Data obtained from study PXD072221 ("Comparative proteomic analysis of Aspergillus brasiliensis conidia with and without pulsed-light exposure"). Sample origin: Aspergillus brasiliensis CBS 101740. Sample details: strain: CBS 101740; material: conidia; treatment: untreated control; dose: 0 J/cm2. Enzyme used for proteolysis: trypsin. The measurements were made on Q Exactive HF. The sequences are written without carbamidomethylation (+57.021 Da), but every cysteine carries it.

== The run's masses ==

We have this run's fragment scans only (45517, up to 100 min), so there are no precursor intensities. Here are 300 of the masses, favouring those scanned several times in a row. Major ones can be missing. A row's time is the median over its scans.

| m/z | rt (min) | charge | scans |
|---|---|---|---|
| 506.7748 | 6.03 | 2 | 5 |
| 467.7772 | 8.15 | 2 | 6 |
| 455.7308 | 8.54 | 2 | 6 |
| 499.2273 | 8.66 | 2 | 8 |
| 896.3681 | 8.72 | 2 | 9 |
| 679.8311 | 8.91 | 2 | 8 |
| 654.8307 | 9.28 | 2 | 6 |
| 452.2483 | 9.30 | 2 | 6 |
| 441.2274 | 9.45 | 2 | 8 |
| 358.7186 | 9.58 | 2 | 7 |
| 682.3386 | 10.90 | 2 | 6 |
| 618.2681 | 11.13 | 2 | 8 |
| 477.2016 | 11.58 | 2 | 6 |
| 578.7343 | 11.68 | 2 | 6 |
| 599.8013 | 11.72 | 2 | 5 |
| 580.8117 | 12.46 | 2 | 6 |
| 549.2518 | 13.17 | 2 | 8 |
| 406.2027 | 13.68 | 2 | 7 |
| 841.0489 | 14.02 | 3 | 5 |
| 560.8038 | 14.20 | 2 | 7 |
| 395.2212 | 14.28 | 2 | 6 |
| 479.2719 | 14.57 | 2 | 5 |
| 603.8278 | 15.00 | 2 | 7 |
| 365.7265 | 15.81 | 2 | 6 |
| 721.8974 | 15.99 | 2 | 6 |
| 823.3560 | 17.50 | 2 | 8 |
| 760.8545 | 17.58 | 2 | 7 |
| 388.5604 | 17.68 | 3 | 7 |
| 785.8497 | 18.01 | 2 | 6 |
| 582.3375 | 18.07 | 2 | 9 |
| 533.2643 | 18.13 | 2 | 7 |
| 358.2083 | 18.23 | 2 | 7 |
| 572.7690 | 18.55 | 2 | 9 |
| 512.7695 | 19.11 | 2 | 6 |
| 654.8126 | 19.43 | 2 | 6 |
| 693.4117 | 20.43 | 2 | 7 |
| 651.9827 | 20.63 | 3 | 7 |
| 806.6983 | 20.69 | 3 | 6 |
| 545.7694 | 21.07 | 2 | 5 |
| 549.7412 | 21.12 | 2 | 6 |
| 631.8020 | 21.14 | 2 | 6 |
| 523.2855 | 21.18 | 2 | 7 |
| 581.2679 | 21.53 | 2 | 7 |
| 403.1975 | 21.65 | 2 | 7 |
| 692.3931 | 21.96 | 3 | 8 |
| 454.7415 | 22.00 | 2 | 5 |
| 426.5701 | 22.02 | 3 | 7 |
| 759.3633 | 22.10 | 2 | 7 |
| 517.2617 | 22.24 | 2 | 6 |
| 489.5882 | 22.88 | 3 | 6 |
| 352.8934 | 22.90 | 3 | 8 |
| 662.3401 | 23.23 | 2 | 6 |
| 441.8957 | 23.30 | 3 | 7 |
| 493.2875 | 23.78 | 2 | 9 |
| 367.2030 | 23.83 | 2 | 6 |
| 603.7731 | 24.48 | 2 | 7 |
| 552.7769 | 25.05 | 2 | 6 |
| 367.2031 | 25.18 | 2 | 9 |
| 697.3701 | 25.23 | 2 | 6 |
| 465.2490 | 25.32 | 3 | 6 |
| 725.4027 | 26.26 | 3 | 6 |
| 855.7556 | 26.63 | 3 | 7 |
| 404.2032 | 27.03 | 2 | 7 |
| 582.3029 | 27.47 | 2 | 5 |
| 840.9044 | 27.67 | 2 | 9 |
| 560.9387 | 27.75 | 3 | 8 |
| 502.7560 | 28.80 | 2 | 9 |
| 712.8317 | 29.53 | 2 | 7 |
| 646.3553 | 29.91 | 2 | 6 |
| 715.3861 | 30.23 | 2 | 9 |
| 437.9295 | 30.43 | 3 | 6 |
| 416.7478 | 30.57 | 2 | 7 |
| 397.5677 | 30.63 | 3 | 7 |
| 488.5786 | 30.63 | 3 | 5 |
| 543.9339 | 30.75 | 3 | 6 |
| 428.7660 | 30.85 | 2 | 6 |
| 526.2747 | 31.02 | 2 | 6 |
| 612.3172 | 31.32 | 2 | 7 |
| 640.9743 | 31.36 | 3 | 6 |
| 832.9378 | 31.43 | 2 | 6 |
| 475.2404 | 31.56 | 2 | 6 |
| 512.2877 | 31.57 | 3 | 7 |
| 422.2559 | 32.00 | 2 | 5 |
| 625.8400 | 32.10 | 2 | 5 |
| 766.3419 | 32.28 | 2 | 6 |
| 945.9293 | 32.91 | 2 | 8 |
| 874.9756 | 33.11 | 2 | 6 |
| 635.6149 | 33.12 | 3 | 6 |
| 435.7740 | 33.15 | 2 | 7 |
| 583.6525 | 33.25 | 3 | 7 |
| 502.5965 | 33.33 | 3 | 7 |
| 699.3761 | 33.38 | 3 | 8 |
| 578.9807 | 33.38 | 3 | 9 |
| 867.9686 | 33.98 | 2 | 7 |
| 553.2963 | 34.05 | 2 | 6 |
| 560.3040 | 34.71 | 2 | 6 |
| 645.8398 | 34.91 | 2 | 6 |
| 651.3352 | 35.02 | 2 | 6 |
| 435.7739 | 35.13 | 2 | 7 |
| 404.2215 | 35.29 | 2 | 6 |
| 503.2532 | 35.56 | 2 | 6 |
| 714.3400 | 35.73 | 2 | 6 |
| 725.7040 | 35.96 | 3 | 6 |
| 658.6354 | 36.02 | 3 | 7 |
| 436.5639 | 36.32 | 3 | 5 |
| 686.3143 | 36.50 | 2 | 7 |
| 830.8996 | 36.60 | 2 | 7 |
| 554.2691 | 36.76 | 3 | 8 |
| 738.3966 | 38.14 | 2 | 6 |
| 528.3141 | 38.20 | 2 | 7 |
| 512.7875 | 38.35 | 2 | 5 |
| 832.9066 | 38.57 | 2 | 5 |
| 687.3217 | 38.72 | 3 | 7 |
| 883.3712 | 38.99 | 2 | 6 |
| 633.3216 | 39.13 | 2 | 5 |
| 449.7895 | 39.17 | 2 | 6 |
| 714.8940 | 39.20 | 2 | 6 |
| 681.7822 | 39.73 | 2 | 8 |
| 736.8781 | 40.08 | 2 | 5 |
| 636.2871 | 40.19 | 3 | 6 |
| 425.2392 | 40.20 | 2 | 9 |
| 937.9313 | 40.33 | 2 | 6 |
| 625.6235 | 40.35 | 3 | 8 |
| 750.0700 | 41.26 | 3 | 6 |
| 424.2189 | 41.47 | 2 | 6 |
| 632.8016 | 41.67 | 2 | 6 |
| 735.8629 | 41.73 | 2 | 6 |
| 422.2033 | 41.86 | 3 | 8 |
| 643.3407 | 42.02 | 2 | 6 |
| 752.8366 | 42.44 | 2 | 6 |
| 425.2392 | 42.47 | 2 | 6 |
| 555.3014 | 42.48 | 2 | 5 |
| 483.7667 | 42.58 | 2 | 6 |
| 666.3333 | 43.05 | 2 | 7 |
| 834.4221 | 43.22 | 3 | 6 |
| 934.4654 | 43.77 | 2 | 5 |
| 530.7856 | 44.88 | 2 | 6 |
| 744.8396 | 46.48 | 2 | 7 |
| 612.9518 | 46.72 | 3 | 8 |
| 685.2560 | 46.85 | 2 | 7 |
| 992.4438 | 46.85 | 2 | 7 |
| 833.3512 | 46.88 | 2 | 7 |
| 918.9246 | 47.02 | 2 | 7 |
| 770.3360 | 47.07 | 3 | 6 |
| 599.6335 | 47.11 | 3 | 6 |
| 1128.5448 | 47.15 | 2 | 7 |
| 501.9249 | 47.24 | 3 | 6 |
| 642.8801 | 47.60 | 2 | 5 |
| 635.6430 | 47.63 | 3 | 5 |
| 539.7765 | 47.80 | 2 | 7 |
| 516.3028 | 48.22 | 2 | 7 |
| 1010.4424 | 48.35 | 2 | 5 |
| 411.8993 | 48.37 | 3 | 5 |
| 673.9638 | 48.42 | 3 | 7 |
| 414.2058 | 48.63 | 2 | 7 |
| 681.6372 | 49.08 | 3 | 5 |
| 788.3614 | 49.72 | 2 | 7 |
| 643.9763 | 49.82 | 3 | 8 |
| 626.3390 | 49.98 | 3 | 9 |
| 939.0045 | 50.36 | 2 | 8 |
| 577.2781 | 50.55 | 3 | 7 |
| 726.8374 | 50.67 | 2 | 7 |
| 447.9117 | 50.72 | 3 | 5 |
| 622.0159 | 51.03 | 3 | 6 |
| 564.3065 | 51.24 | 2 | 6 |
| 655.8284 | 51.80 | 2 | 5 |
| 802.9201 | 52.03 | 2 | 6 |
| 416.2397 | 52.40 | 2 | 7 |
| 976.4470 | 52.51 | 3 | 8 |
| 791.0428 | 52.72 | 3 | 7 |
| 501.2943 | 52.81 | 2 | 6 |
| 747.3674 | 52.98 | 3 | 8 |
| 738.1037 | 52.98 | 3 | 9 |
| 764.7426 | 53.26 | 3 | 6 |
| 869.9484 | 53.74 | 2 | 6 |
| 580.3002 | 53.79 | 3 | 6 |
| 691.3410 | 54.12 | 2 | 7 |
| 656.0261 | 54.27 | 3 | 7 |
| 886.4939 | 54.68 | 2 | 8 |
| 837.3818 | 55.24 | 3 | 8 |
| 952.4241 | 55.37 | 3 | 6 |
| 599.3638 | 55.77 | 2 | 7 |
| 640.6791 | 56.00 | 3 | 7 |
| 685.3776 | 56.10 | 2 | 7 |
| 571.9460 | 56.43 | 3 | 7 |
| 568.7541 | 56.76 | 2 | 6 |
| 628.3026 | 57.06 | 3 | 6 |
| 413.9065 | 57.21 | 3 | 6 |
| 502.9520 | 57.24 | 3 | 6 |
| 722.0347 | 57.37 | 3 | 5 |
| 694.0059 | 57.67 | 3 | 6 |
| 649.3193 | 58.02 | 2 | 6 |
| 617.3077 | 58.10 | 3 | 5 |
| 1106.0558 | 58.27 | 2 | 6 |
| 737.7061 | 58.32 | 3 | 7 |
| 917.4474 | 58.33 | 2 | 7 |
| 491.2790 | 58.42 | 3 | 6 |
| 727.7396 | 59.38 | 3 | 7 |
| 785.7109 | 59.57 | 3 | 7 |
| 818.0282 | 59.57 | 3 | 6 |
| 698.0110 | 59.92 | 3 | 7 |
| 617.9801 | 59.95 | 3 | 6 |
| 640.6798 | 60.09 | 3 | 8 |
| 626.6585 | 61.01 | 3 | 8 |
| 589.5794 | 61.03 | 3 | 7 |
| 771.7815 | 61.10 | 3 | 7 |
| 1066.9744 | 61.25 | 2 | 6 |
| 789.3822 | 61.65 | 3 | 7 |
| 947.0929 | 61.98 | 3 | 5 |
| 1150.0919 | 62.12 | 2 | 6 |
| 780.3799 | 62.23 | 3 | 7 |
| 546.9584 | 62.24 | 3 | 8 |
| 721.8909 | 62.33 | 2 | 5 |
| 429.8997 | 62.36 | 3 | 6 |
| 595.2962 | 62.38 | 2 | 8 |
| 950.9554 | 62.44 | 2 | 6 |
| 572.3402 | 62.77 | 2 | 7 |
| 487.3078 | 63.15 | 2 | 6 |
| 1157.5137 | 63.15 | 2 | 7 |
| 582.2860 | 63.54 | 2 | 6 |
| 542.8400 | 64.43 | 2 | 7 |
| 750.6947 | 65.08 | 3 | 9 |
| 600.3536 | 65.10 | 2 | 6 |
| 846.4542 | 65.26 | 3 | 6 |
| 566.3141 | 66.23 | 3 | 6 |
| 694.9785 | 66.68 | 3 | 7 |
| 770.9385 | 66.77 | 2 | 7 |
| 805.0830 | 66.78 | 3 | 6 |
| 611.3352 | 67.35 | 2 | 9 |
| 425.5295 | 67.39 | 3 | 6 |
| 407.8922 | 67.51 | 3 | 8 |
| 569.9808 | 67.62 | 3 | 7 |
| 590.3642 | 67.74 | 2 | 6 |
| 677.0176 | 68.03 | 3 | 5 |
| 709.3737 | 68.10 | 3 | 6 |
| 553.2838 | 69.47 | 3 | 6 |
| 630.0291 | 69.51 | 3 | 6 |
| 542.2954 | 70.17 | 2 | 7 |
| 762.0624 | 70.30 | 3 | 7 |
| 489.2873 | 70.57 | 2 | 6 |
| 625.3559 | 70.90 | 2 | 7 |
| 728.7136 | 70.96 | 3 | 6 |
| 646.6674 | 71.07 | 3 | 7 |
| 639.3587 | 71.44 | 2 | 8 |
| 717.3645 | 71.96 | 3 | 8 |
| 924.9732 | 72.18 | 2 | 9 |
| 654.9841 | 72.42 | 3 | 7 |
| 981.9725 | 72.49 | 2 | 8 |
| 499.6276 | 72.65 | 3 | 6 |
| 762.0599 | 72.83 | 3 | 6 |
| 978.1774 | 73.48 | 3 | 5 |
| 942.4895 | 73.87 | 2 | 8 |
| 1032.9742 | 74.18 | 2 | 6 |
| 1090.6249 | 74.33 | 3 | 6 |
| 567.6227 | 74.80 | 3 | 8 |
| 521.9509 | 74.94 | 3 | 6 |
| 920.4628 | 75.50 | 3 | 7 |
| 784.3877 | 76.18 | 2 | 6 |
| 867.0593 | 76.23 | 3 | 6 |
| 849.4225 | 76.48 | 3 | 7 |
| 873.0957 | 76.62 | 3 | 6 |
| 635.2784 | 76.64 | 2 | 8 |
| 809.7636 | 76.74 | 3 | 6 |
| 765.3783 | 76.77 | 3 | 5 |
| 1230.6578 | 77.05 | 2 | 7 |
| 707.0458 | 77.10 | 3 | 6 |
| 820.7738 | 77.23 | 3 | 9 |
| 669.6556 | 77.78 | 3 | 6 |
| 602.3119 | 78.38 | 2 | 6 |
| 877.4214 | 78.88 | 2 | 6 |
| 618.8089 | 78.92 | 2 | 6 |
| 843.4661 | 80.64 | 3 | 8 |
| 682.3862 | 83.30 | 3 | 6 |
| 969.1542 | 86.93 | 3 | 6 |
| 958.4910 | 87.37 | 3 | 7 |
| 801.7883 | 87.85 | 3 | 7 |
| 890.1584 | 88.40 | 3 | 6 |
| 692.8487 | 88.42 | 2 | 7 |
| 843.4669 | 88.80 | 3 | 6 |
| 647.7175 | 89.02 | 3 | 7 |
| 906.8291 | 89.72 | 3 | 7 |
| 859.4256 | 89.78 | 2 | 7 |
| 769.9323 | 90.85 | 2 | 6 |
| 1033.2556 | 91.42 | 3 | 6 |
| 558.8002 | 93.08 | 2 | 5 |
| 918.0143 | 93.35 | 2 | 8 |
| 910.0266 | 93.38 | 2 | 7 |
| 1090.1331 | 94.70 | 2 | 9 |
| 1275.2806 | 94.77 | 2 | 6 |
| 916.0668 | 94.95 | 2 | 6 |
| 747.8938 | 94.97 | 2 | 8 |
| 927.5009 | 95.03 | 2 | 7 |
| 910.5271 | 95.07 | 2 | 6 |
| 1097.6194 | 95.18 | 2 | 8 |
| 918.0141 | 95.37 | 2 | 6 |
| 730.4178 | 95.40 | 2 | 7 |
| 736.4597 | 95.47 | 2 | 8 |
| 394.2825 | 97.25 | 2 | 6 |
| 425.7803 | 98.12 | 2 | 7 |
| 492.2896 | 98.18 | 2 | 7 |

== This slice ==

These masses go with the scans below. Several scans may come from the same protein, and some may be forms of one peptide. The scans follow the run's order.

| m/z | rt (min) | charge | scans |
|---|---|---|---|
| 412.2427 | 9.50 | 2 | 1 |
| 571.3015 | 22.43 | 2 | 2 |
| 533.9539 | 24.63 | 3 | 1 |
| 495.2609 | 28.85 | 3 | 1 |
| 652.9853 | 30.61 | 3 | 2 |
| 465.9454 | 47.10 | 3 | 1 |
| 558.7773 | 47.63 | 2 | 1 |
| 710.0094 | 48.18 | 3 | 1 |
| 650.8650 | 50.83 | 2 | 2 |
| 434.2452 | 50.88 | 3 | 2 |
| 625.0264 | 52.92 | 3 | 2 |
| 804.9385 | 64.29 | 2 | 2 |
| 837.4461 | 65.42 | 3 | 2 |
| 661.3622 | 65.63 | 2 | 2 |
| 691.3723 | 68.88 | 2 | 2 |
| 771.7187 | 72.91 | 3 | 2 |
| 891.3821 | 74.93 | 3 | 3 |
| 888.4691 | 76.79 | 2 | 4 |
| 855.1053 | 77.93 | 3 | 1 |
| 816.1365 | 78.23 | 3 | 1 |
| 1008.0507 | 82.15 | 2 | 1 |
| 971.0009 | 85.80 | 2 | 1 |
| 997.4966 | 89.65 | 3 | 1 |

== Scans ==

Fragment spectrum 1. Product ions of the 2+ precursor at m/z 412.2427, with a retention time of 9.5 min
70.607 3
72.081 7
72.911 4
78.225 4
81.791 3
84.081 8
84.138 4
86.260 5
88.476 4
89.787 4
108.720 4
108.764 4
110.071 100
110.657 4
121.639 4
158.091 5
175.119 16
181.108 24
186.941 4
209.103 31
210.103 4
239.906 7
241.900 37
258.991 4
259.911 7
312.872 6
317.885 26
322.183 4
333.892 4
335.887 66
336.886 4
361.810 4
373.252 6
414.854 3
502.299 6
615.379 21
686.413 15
Sequences that fit:
1. HAIEVVR: near certain
Labelled peaks:
imm V: 72.081
imm H: 110.071
y1-NH3: 158.091
y1: 175.119
a2: 181.108
b2: 209.103
b3: 322.183
y3: 373.252
y4: 502.299
y5: 615.379
y6: 686.413

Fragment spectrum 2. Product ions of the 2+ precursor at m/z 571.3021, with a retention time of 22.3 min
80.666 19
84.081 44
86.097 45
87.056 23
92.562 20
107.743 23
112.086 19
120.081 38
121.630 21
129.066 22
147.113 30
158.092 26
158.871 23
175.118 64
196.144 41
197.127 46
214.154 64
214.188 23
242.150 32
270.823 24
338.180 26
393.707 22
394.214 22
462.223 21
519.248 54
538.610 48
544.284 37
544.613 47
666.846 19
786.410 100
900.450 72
Sequences that fit:
1. QINPGIGTGER: near certain
Labelled peaks:
imm L/I: 86.097
imm N: 87.056
imm R-NH3: 112.086
y1-NH3: 158.092
y1: 175.118
a2: 214.154
b2: 242.150
b3-H2O: 338.180
y8^2+: 393.707
y4: 462.223
y5: 519.248
y8: 786.410
y9: 900.450

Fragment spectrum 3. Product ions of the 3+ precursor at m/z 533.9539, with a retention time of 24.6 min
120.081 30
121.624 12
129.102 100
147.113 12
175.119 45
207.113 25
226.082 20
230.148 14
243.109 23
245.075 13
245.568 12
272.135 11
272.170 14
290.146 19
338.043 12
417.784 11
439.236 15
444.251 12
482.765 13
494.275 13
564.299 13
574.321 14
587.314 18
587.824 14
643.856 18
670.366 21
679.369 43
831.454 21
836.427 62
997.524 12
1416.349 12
Sequences that fit:
1. NQAIEIIEKRDDR: very likely
Labelled peaks:
y1: 175.119
b2-NH3: 226.082
b2: 243.109
y2-H2O: 272.135
y2: 290.146
y9^2+: 587.314
y10^2+: 643.856
y11-H2O^2+: 670.366
y11^2+: 679.369

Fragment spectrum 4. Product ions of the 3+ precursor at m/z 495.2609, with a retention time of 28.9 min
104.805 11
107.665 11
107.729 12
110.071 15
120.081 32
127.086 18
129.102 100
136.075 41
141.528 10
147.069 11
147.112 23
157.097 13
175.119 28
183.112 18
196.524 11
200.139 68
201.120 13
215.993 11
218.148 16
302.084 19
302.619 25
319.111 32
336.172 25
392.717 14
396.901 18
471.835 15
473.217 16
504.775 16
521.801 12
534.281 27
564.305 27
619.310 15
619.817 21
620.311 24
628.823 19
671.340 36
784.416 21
Sequences that fit:
1. NIETELIHACKR: near certain
Labelled peaks:
imm H: 110.071
y1: 175.119
a2: 200.139
y5^2+: 336.172
y6^2+: 392.717
y8-H2O^2+: 504.775
y4: 534.281
y9^2+: 564.305
y10-H2O^2+: 619.817
y10-NH3^2+: 620.311
y10^2+: 628.823
y5: 671.340
y6: 784.416

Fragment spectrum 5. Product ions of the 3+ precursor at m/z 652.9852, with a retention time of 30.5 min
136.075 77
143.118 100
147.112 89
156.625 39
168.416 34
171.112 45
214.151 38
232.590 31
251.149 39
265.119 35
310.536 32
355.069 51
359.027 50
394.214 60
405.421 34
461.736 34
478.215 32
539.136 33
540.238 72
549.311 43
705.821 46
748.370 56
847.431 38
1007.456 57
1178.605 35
Sequences that fit:
1. GIQHIHTYCVDNCLVK: very likely
Labelled peaks:
imm Y: 136.075
a2: 143.118
y1: 147.112
b2: 171.112
HI internal: 251.149
TY internal: 265.119
b7^2+: 394.214
b5: 549.311
y6: 748.370
y7: 847.431
y8: 1007.456

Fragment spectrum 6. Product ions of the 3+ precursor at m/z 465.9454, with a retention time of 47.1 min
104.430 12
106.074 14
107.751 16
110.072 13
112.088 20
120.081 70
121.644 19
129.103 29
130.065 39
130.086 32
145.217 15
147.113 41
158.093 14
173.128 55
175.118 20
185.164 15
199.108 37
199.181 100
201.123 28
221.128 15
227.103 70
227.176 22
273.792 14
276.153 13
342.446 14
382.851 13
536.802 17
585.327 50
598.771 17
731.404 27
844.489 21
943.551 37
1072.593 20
Sequences that fit:
1. LIPEVIGREIEK: near certain
Labelled peaks:
imm R-NH3: 112.088
y1-H2O: 129.103
y1-NH3: 130.086
y1: 147.113
PE-CO internal: 199.108
a2: 199.181
PE internal: 227.103
b2: 227.176
y2: 276.153
y9^2+: 536.802
y10^2+: 585.327
y6: 731.404
y7: 844.489
y8: 943.551
y9: 1072.593

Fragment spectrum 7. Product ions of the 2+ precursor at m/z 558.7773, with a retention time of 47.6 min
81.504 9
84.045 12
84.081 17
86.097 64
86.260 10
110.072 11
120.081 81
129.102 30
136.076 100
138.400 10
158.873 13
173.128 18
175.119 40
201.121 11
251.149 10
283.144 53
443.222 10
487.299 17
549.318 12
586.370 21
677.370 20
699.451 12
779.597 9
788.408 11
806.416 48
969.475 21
Sequences that fit:
1. FYEQNFLR: near certain
Labelled peaks:
imm E-H2O: 84.045
imm L/I: 86.097
imm F: 120.081
imm Y: 136.076
y1: 175.119
a2: 283.144
y4: 549.318
y5: 677.370
y6-H2O: 788.408
y6: 806.416
y7: 969.475

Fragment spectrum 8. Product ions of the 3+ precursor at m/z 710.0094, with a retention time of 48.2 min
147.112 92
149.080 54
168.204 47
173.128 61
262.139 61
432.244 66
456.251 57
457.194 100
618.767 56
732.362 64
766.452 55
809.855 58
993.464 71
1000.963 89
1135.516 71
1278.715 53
Sequences that fit:
1. KPTEEFFQQHNYFGLDK: very likely
Labelled peaks:
y1: 147.112
y2: 262.139
y4: 432.244
b4: 456.251
PTEE internal: 457.194
b6: 732.362
y8: 993.464

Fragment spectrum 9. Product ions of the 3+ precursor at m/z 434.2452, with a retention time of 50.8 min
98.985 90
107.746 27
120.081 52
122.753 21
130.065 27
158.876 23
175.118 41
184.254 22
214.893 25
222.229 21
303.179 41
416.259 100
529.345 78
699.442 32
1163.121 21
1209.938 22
Sequences that fit:
1. NATESVGLILQR: very likely
Labelled peaks:
y1: 175.118
y2: 303.179
y3: 416.259
y4: 529.345
y6: 699.442

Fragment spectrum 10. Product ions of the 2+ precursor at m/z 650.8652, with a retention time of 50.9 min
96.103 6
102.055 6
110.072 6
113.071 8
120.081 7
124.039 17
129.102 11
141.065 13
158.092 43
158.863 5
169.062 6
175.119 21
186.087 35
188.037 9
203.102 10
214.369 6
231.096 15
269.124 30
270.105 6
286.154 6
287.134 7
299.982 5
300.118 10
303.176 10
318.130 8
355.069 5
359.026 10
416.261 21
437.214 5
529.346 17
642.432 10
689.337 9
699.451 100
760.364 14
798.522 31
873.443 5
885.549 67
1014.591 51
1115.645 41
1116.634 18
The same neutral mass as scan 9, at another charge and at about the same time. Shared peaks include that scan's y1, y2, y3, y4 and y6.
Sequences that fit:
1. NATESVGLILQR: near certain
Labelled peaks:
imm E: 102.055
a2: 158.092
b2-NH3: 169.062
y1: 175.119
b2: 186.087
TE-CO internal: 203.102
TE internal: 231.096
b3-H2O: 269.124
b3-NH3: 270.105
y2-NH3: 286.154
b3: 287.134
TES-H2O internal: 300.118
y2: 303.176
TES internal: 318.130
y3: 416.261
y4: 529.346
y5: 642.432
y6: 699.451
y7: 798.522
y8: 885.549
y9: 1014.591
y10: 1115.645

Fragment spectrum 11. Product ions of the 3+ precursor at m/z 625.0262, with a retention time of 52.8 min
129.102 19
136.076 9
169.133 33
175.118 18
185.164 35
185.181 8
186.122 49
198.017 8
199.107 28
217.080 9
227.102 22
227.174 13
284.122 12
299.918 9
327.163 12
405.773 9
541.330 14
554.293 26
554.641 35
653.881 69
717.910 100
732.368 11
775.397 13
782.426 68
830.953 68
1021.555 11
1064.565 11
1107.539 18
Sequences that fit:
1. LVPEGAPQGVDRLPVIGR: very likely
Labelled peaks:
y1: 175.118
a2: 185.164
PE-CO internal: 199.107
PE internal: 227.102
PEG internal: 284.122
y7^2+: 405.773
y10^2+: 541.330
y12^2+: 653.881
y14^2+: 717.910
b8-NH3: 775.397
y15^2+: 782.426
y16^2+: 830.953

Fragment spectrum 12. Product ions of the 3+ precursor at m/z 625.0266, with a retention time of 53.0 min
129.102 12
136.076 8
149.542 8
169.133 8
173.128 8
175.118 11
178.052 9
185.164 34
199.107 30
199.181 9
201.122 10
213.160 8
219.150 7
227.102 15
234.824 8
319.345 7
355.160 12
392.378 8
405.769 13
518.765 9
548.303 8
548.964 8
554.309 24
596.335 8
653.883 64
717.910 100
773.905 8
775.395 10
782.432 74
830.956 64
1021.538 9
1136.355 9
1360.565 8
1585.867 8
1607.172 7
Same precursor as scan 11 and at about the same time. The peaks in common include that scan's y1, y7^2+, y12^2+, y14^2+, y15^2+ and y16^2+.
Sequences that fit:
1. LVPEGAPQGVDRLPVIGR: very likely
Labelled peaks:
y1: 175.118
a2: 185.164
PE-CO internal: 199.107
b2: 213.160
PE internal: 227.102
PEGA internal: 355.160
y7^2+: 405.769
y16^3+: 554.309
y12^2+: 653.883
y14^2+: 717.910
b8-NH3: 775.395
y15^2+: 782.432
y16^2+: 830.956

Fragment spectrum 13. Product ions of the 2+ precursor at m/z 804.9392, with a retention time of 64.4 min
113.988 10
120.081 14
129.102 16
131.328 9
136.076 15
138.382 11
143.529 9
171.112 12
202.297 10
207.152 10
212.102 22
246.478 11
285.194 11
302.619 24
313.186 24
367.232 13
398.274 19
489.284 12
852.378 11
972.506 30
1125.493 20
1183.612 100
Sequences that fit:
1. AALGLPNPGTLDNISR: very likely
Labelled peaks:
a4: 285.194
b4: 313.186
y4: 489.284
y9: 972.506
y11: 1183.612

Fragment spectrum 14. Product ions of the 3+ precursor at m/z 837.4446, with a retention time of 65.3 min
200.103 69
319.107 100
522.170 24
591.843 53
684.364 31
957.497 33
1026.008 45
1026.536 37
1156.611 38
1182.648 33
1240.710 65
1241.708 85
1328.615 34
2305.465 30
Sequences that fit:
1. AQLFHQLNNFDPIRINELAEK: toss-up
Labelled peaks:
b2: 200.103
y10^2+: 591.843
y16^2+: 957.497
b17^2+: 1026.008
y10: 1182.648
b11: 1328.615

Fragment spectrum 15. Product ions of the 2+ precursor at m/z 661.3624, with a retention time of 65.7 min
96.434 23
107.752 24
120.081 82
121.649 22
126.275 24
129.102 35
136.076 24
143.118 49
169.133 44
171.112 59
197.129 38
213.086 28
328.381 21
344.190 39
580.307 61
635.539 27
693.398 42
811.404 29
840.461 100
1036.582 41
Sequences that fit:
1. VADPVFIGFAASK: very likely
Labelled peaks:
imm F: 120.081
y1-H2O: 129.102
a2: 143.118
PV-CO internal: 169.133
b2: 171.112
PV internal: 197.129
DP internal: 213.086
y6: 580.307
y7: 693.398
y8: 840.461
y10: 1036.582

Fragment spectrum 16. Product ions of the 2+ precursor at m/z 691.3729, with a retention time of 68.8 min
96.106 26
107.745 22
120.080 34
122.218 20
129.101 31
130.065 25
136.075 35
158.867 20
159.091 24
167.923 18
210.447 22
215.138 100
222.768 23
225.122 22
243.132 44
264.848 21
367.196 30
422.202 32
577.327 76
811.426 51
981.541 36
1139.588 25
Sequences that fit:
1. ELASGLSFPIGYK: very likely
Labelled peaks:
imm F: 120.080
y1-H2O: 129.101
imm Y: 136.075
a2: 215.138
b2-H2O: 225.122
b2: 243.132
y3: 367.196
y5: 577.327
y7: 811.426
y9: 981.541
y11: 1139.588

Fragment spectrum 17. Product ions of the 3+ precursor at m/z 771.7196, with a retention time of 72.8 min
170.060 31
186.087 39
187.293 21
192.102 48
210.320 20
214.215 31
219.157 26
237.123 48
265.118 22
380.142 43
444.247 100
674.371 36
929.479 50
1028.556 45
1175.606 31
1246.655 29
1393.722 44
Sequences that fit:
1. YTDAGQGQVFAFVDELKPAEK: very likely
Labelled peaks:
GQ internal: 186.087
a2: 237.123
b2: 265.118
b3: 380.142
y4: 444.247
y8: 929.479
y9: 1028.556
y10: 1175.606
y11: 1246.655
y12: 1393.722

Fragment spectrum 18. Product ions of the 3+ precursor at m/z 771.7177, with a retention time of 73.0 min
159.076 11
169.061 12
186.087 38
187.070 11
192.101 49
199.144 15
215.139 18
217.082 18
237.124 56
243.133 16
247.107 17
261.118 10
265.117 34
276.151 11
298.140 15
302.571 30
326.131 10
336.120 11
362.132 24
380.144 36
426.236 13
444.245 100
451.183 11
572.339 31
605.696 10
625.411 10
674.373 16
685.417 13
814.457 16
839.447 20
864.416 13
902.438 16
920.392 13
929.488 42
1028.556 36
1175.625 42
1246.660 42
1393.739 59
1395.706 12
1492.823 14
Same precursor as scan 17 and at about the same time. Shared peaks include scan 17's b2, b3, y4, y8, y9, y10, y11 and y12.
Sequences that fit:
1. YTDAGQGQVFAFVDELKPAEK: near certain
Labelled peaks:
DA-CO internal: 159.076
GQ internal: 186.087
DA internal: 187.070
EL-CO internal: 215.139
TD internal: 217.082
a2: 237.124
EL internal: 243.133
b2-H2O: 247.107
b2: 265.117
y2: 276.151
PAE internal: 298.140
b3-H2O: 362.132
b3: 380.144
y4-H2O: 426.236
y4: 444.245
b4: 451.183
y5: 572.339
y6: 685.417
y7: 814.457
y15^2+: 839.447
y8: 929.488
y9: 1028.556
y10: 1175.625
y11: 1246.660
y12: 1393.739
y13: 1492.823

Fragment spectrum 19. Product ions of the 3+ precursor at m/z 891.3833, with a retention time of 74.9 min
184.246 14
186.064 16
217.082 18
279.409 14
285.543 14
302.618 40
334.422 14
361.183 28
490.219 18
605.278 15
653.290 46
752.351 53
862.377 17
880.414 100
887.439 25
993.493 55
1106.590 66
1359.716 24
Sequences that fit: none found

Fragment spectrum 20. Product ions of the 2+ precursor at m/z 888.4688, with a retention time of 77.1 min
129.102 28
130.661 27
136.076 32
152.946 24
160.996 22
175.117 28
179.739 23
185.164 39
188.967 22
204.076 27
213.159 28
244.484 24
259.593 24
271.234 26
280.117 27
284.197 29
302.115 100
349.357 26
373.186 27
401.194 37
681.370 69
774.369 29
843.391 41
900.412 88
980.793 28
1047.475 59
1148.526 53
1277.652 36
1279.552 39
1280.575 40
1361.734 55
Sequences that fit:
1. VILGLMTFGPNEAEGAR picked at isotope +1: very likely
Labelled peaks:
y1: 175.117
a2: 185.164
b2: 213.159
ILG internal: 284.197
y8: 843.391
y9: 900.412
y10: 1047.475
y11: 1148.526
y12: 1279.552

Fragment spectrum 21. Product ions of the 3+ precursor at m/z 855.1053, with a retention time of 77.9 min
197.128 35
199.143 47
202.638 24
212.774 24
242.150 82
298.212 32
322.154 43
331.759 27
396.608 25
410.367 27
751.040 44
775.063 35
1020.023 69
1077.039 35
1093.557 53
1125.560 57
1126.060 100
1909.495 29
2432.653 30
Sequences that fit:
1. AAVAPDGNGGIYLALLTSGVREDM(ox)R picked at isotope +1: toss-up
Labelled peaks:
b3: 242.150
LAL internal: 298.212
y2: 322.154
y20^2+: 1077.039
y21-CH4SO^2+: 1093.557
y21^2+: 1125.560
y21^2+ 13C: 1126.060

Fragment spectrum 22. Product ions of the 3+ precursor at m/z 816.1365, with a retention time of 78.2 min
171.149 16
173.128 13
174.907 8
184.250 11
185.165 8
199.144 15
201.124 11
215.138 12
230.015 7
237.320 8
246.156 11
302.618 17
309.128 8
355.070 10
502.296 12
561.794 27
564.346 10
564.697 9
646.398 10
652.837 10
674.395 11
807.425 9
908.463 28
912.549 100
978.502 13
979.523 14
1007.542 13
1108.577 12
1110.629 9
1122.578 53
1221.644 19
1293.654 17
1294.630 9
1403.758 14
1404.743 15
Sequences that fit:
1. VLTHLAGDTVDVVTIPTVIGLQGK: very likely
Labelled peaks:
VV-CO internal: 171.149
TV-CO internal: 173.128
a2: 185.165
VV internal: 199.144
TV internal: 201.124
LT internal: 215.138
y5: 502.296
b11^2+: 561.794
b5: 564.346
b7-H2O: 674.395
b8: 807.425
y9: 912.549
b10: 1007.542
b11: 1122.578
b12: 1221.644
b14-H2O: 1403.758

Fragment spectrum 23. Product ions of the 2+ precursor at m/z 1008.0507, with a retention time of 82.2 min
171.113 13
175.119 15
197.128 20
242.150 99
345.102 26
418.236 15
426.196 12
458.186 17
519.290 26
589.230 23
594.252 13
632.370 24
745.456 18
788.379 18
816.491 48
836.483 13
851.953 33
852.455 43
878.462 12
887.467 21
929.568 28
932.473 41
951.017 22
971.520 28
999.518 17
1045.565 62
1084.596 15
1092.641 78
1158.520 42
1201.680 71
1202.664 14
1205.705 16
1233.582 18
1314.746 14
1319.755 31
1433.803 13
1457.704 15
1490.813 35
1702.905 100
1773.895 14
Sequences that fit:
1. AAVAPDGNGGIYLALLTSGVR: near certain
Labelled peaks:
AV internal: 171.113
y1: 175.119
b3: 242.150
y4: 418.236
y5: 519.290
y6: 632.370
y7: 745.456
y8: 816.491
y17^2+: 851.953
y17^2+ 13C: 852.455
y18-H2O^2+: 878.462
y18^2+: 887.467
y9: 929.568
precursor-NH3^2+: 999.518
y10: 1092.641
y11: 1205.705
y13: 1319.755
y14: 1433.803
y15: 1490.813
y17: 1702.905

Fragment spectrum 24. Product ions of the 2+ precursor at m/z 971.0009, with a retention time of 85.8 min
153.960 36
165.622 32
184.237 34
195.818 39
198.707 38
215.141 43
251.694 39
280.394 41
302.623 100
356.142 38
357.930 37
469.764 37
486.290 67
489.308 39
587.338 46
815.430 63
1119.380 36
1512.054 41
Sequences that fit:
1. LEQFVFDVFPMTPLEK picked at isotope +1: toss-up
Labelled peaks:
a2: 215.141
y4: 486.290
y5: 587.338
y7: 815.430

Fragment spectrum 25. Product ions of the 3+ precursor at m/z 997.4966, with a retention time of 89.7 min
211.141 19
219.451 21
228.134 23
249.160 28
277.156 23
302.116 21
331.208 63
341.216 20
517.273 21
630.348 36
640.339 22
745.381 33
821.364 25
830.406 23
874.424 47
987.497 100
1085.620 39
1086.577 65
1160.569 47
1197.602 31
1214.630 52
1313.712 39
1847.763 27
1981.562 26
Sequences that fit:
1. KGVSITDACIDWETTVQVLEDLADGVR: very likely
Labelled peaks:
VQ internal: 228.134
y3: 331.208
QVL internal: 341.216
y5: 517.273
y6: 630.348
y7: 745.381
y8: 874.424
y9: 987.497
y10: 1086.577
b11: 1160.569
y11-NH3: 1197.602
y11: 1214.630
y12: 1313.712

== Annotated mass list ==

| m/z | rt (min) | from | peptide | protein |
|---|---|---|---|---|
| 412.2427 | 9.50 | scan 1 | HAIEVVR | Phospho-2-dehydro-3-deoxyheptonate aldolase (A0A1L9U532) |
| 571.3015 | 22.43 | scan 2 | QINPGIGTGER | Dienelactone hydrolase (A0A1L9UYX7) |
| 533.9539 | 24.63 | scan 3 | NQAIEIIEKRDDR | Phospho-2-dehydro-3-deoxyheptonate aldolase (A0A1L9U532) |
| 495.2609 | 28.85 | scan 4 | NIETELIHACKR | NADP-dependent oxidoreductase domain-containing protein (A0A1L9UPB6) |
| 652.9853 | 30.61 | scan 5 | GIQHIHTYCVDNCLVK | UDP-N-acetylglucosamine diphosphorylase (A0A1L9U4I9) |
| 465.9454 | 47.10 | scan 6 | LIPEVIGREIEK | RPS1 |
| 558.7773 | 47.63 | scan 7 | FYEQNFLR | Dienelactone hydrolase (A0A1L9UYX7) |
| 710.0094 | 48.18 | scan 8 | KPTEEFFQQHNYFGLDK | UDP-N-acetylglucosamine diphosphorylase (A0A1L9U4I9) |
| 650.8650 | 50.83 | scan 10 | NATESVGLILQR | UDP-N-acetylglucosamine diphosphorylase (A0A1L9U4I9) |
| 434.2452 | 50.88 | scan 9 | NATESVGLILQR | UDP-N-acetylglucosamine diphosphorylase (A0A1L9U4I9) |
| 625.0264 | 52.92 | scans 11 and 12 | LVPEGAPQGVDRLPVIGR | Dienelactone hydrolase (A0A1L9UYX7) |
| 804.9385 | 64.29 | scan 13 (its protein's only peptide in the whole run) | AALGLPNPGTLDNISR | Translocase of outer membrane 40 kDa subunit (A0A1L9UC11) (rests on one peptide) |
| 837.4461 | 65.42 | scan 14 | AQLFHQLNNFDPIRINELAEK (uncertain) | UDP-N-acetylglucosamine diphosphorylase (A0A1L9U4I9), if the peptide is right |
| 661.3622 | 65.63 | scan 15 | VADPVFIGFAASK | UDP-N-acetylglucosamine diphosphorylase (A0A1L9U4I9) |
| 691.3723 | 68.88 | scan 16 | ELASGLSFPIGYK | Phospho-2-dehydro-3-deoxyheptonate aldolase (A0A1L9U532) |
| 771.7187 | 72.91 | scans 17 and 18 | YTDAGQGQVFAFVDELKPAEK | UDP-N-acetylglucosamine diphosphorylase (A0A1L9U4I9) |
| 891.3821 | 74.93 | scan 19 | no label | - |
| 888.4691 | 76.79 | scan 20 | VILGLMTFGPNEAEGAR picked at isotope +1 | NADP-dependent oxidoreductase domain-containing protein (A0A1L9UPB6) |
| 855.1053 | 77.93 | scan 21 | AAVAPDGNGGIYLALLTSGVREDM(ox)R picked at isotope +1 (uncertain) | UDP-N-acetylglucosamine diphosphorylase (A0A1L9U4I9), if the peptide is right |
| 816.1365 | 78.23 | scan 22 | VLTHLAGDTVDVVTIPTVIGLQGK | Dienelactone hydrolase (A0A1L9UYX7) |
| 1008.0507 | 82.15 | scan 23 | AAVAPDGNGGIYLALLTSGVR | UDP-N-acetylglucosamine diphosphorylase (A0A1L9U4I9) |
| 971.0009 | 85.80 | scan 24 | LEQFVFDVFPMTPLEK picked at isotope +1 (uncertain) | UDP-N-acetylglucosamine diphosphorylase (A0A1L9U4I9), if the peptide is right |
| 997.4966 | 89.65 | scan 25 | KGVSITDACIDWETTVQVLEDLADGVR | Phospho-2-dehydro-3-deoxyheptonate aldolase (A0A1L9U532) |

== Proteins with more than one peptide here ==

- Scans 1, 3, 16 and 25: 4 peptides of Phospho-2-dehydro-3-deoxyheptonate aldolase (ASPBRDRAFT_137439, A0A1L9U532). These scans cover residues 36-42, 46-58, 179-191 and 328-354 of its 371 residues.
- Scans 2, 7, 11, 12 and 22: 4 peptides of Dienelactone hydrolase (ASPBRDRAFT_70467, A0A1L9UYX7). These scans cover residues 128-151, 158-168, 269-276 and 362-379 of its 503 residues.
- Scans 4 and 20: 2 peptides of NADP-dependent oxidoreductase domain-containing protein (ASPBRDRAFT_28791, A0A1L9UPB6). These scans cover residues 12-28 and 181-192 of its 350 residues.
- Scans 5, 8, 9, 10, 15, 17, 18 and 23: 6 peptides of UDP-N-acetylglucosamine diphosphorylase (ASPBRDRAFT_48891, A0A1L9U4I9). These scans cover residues 37-57, 196-212, 240-260, 267-295 and 308-319 of its 507 residues. Scans 14, 21 and 24 may belong here too.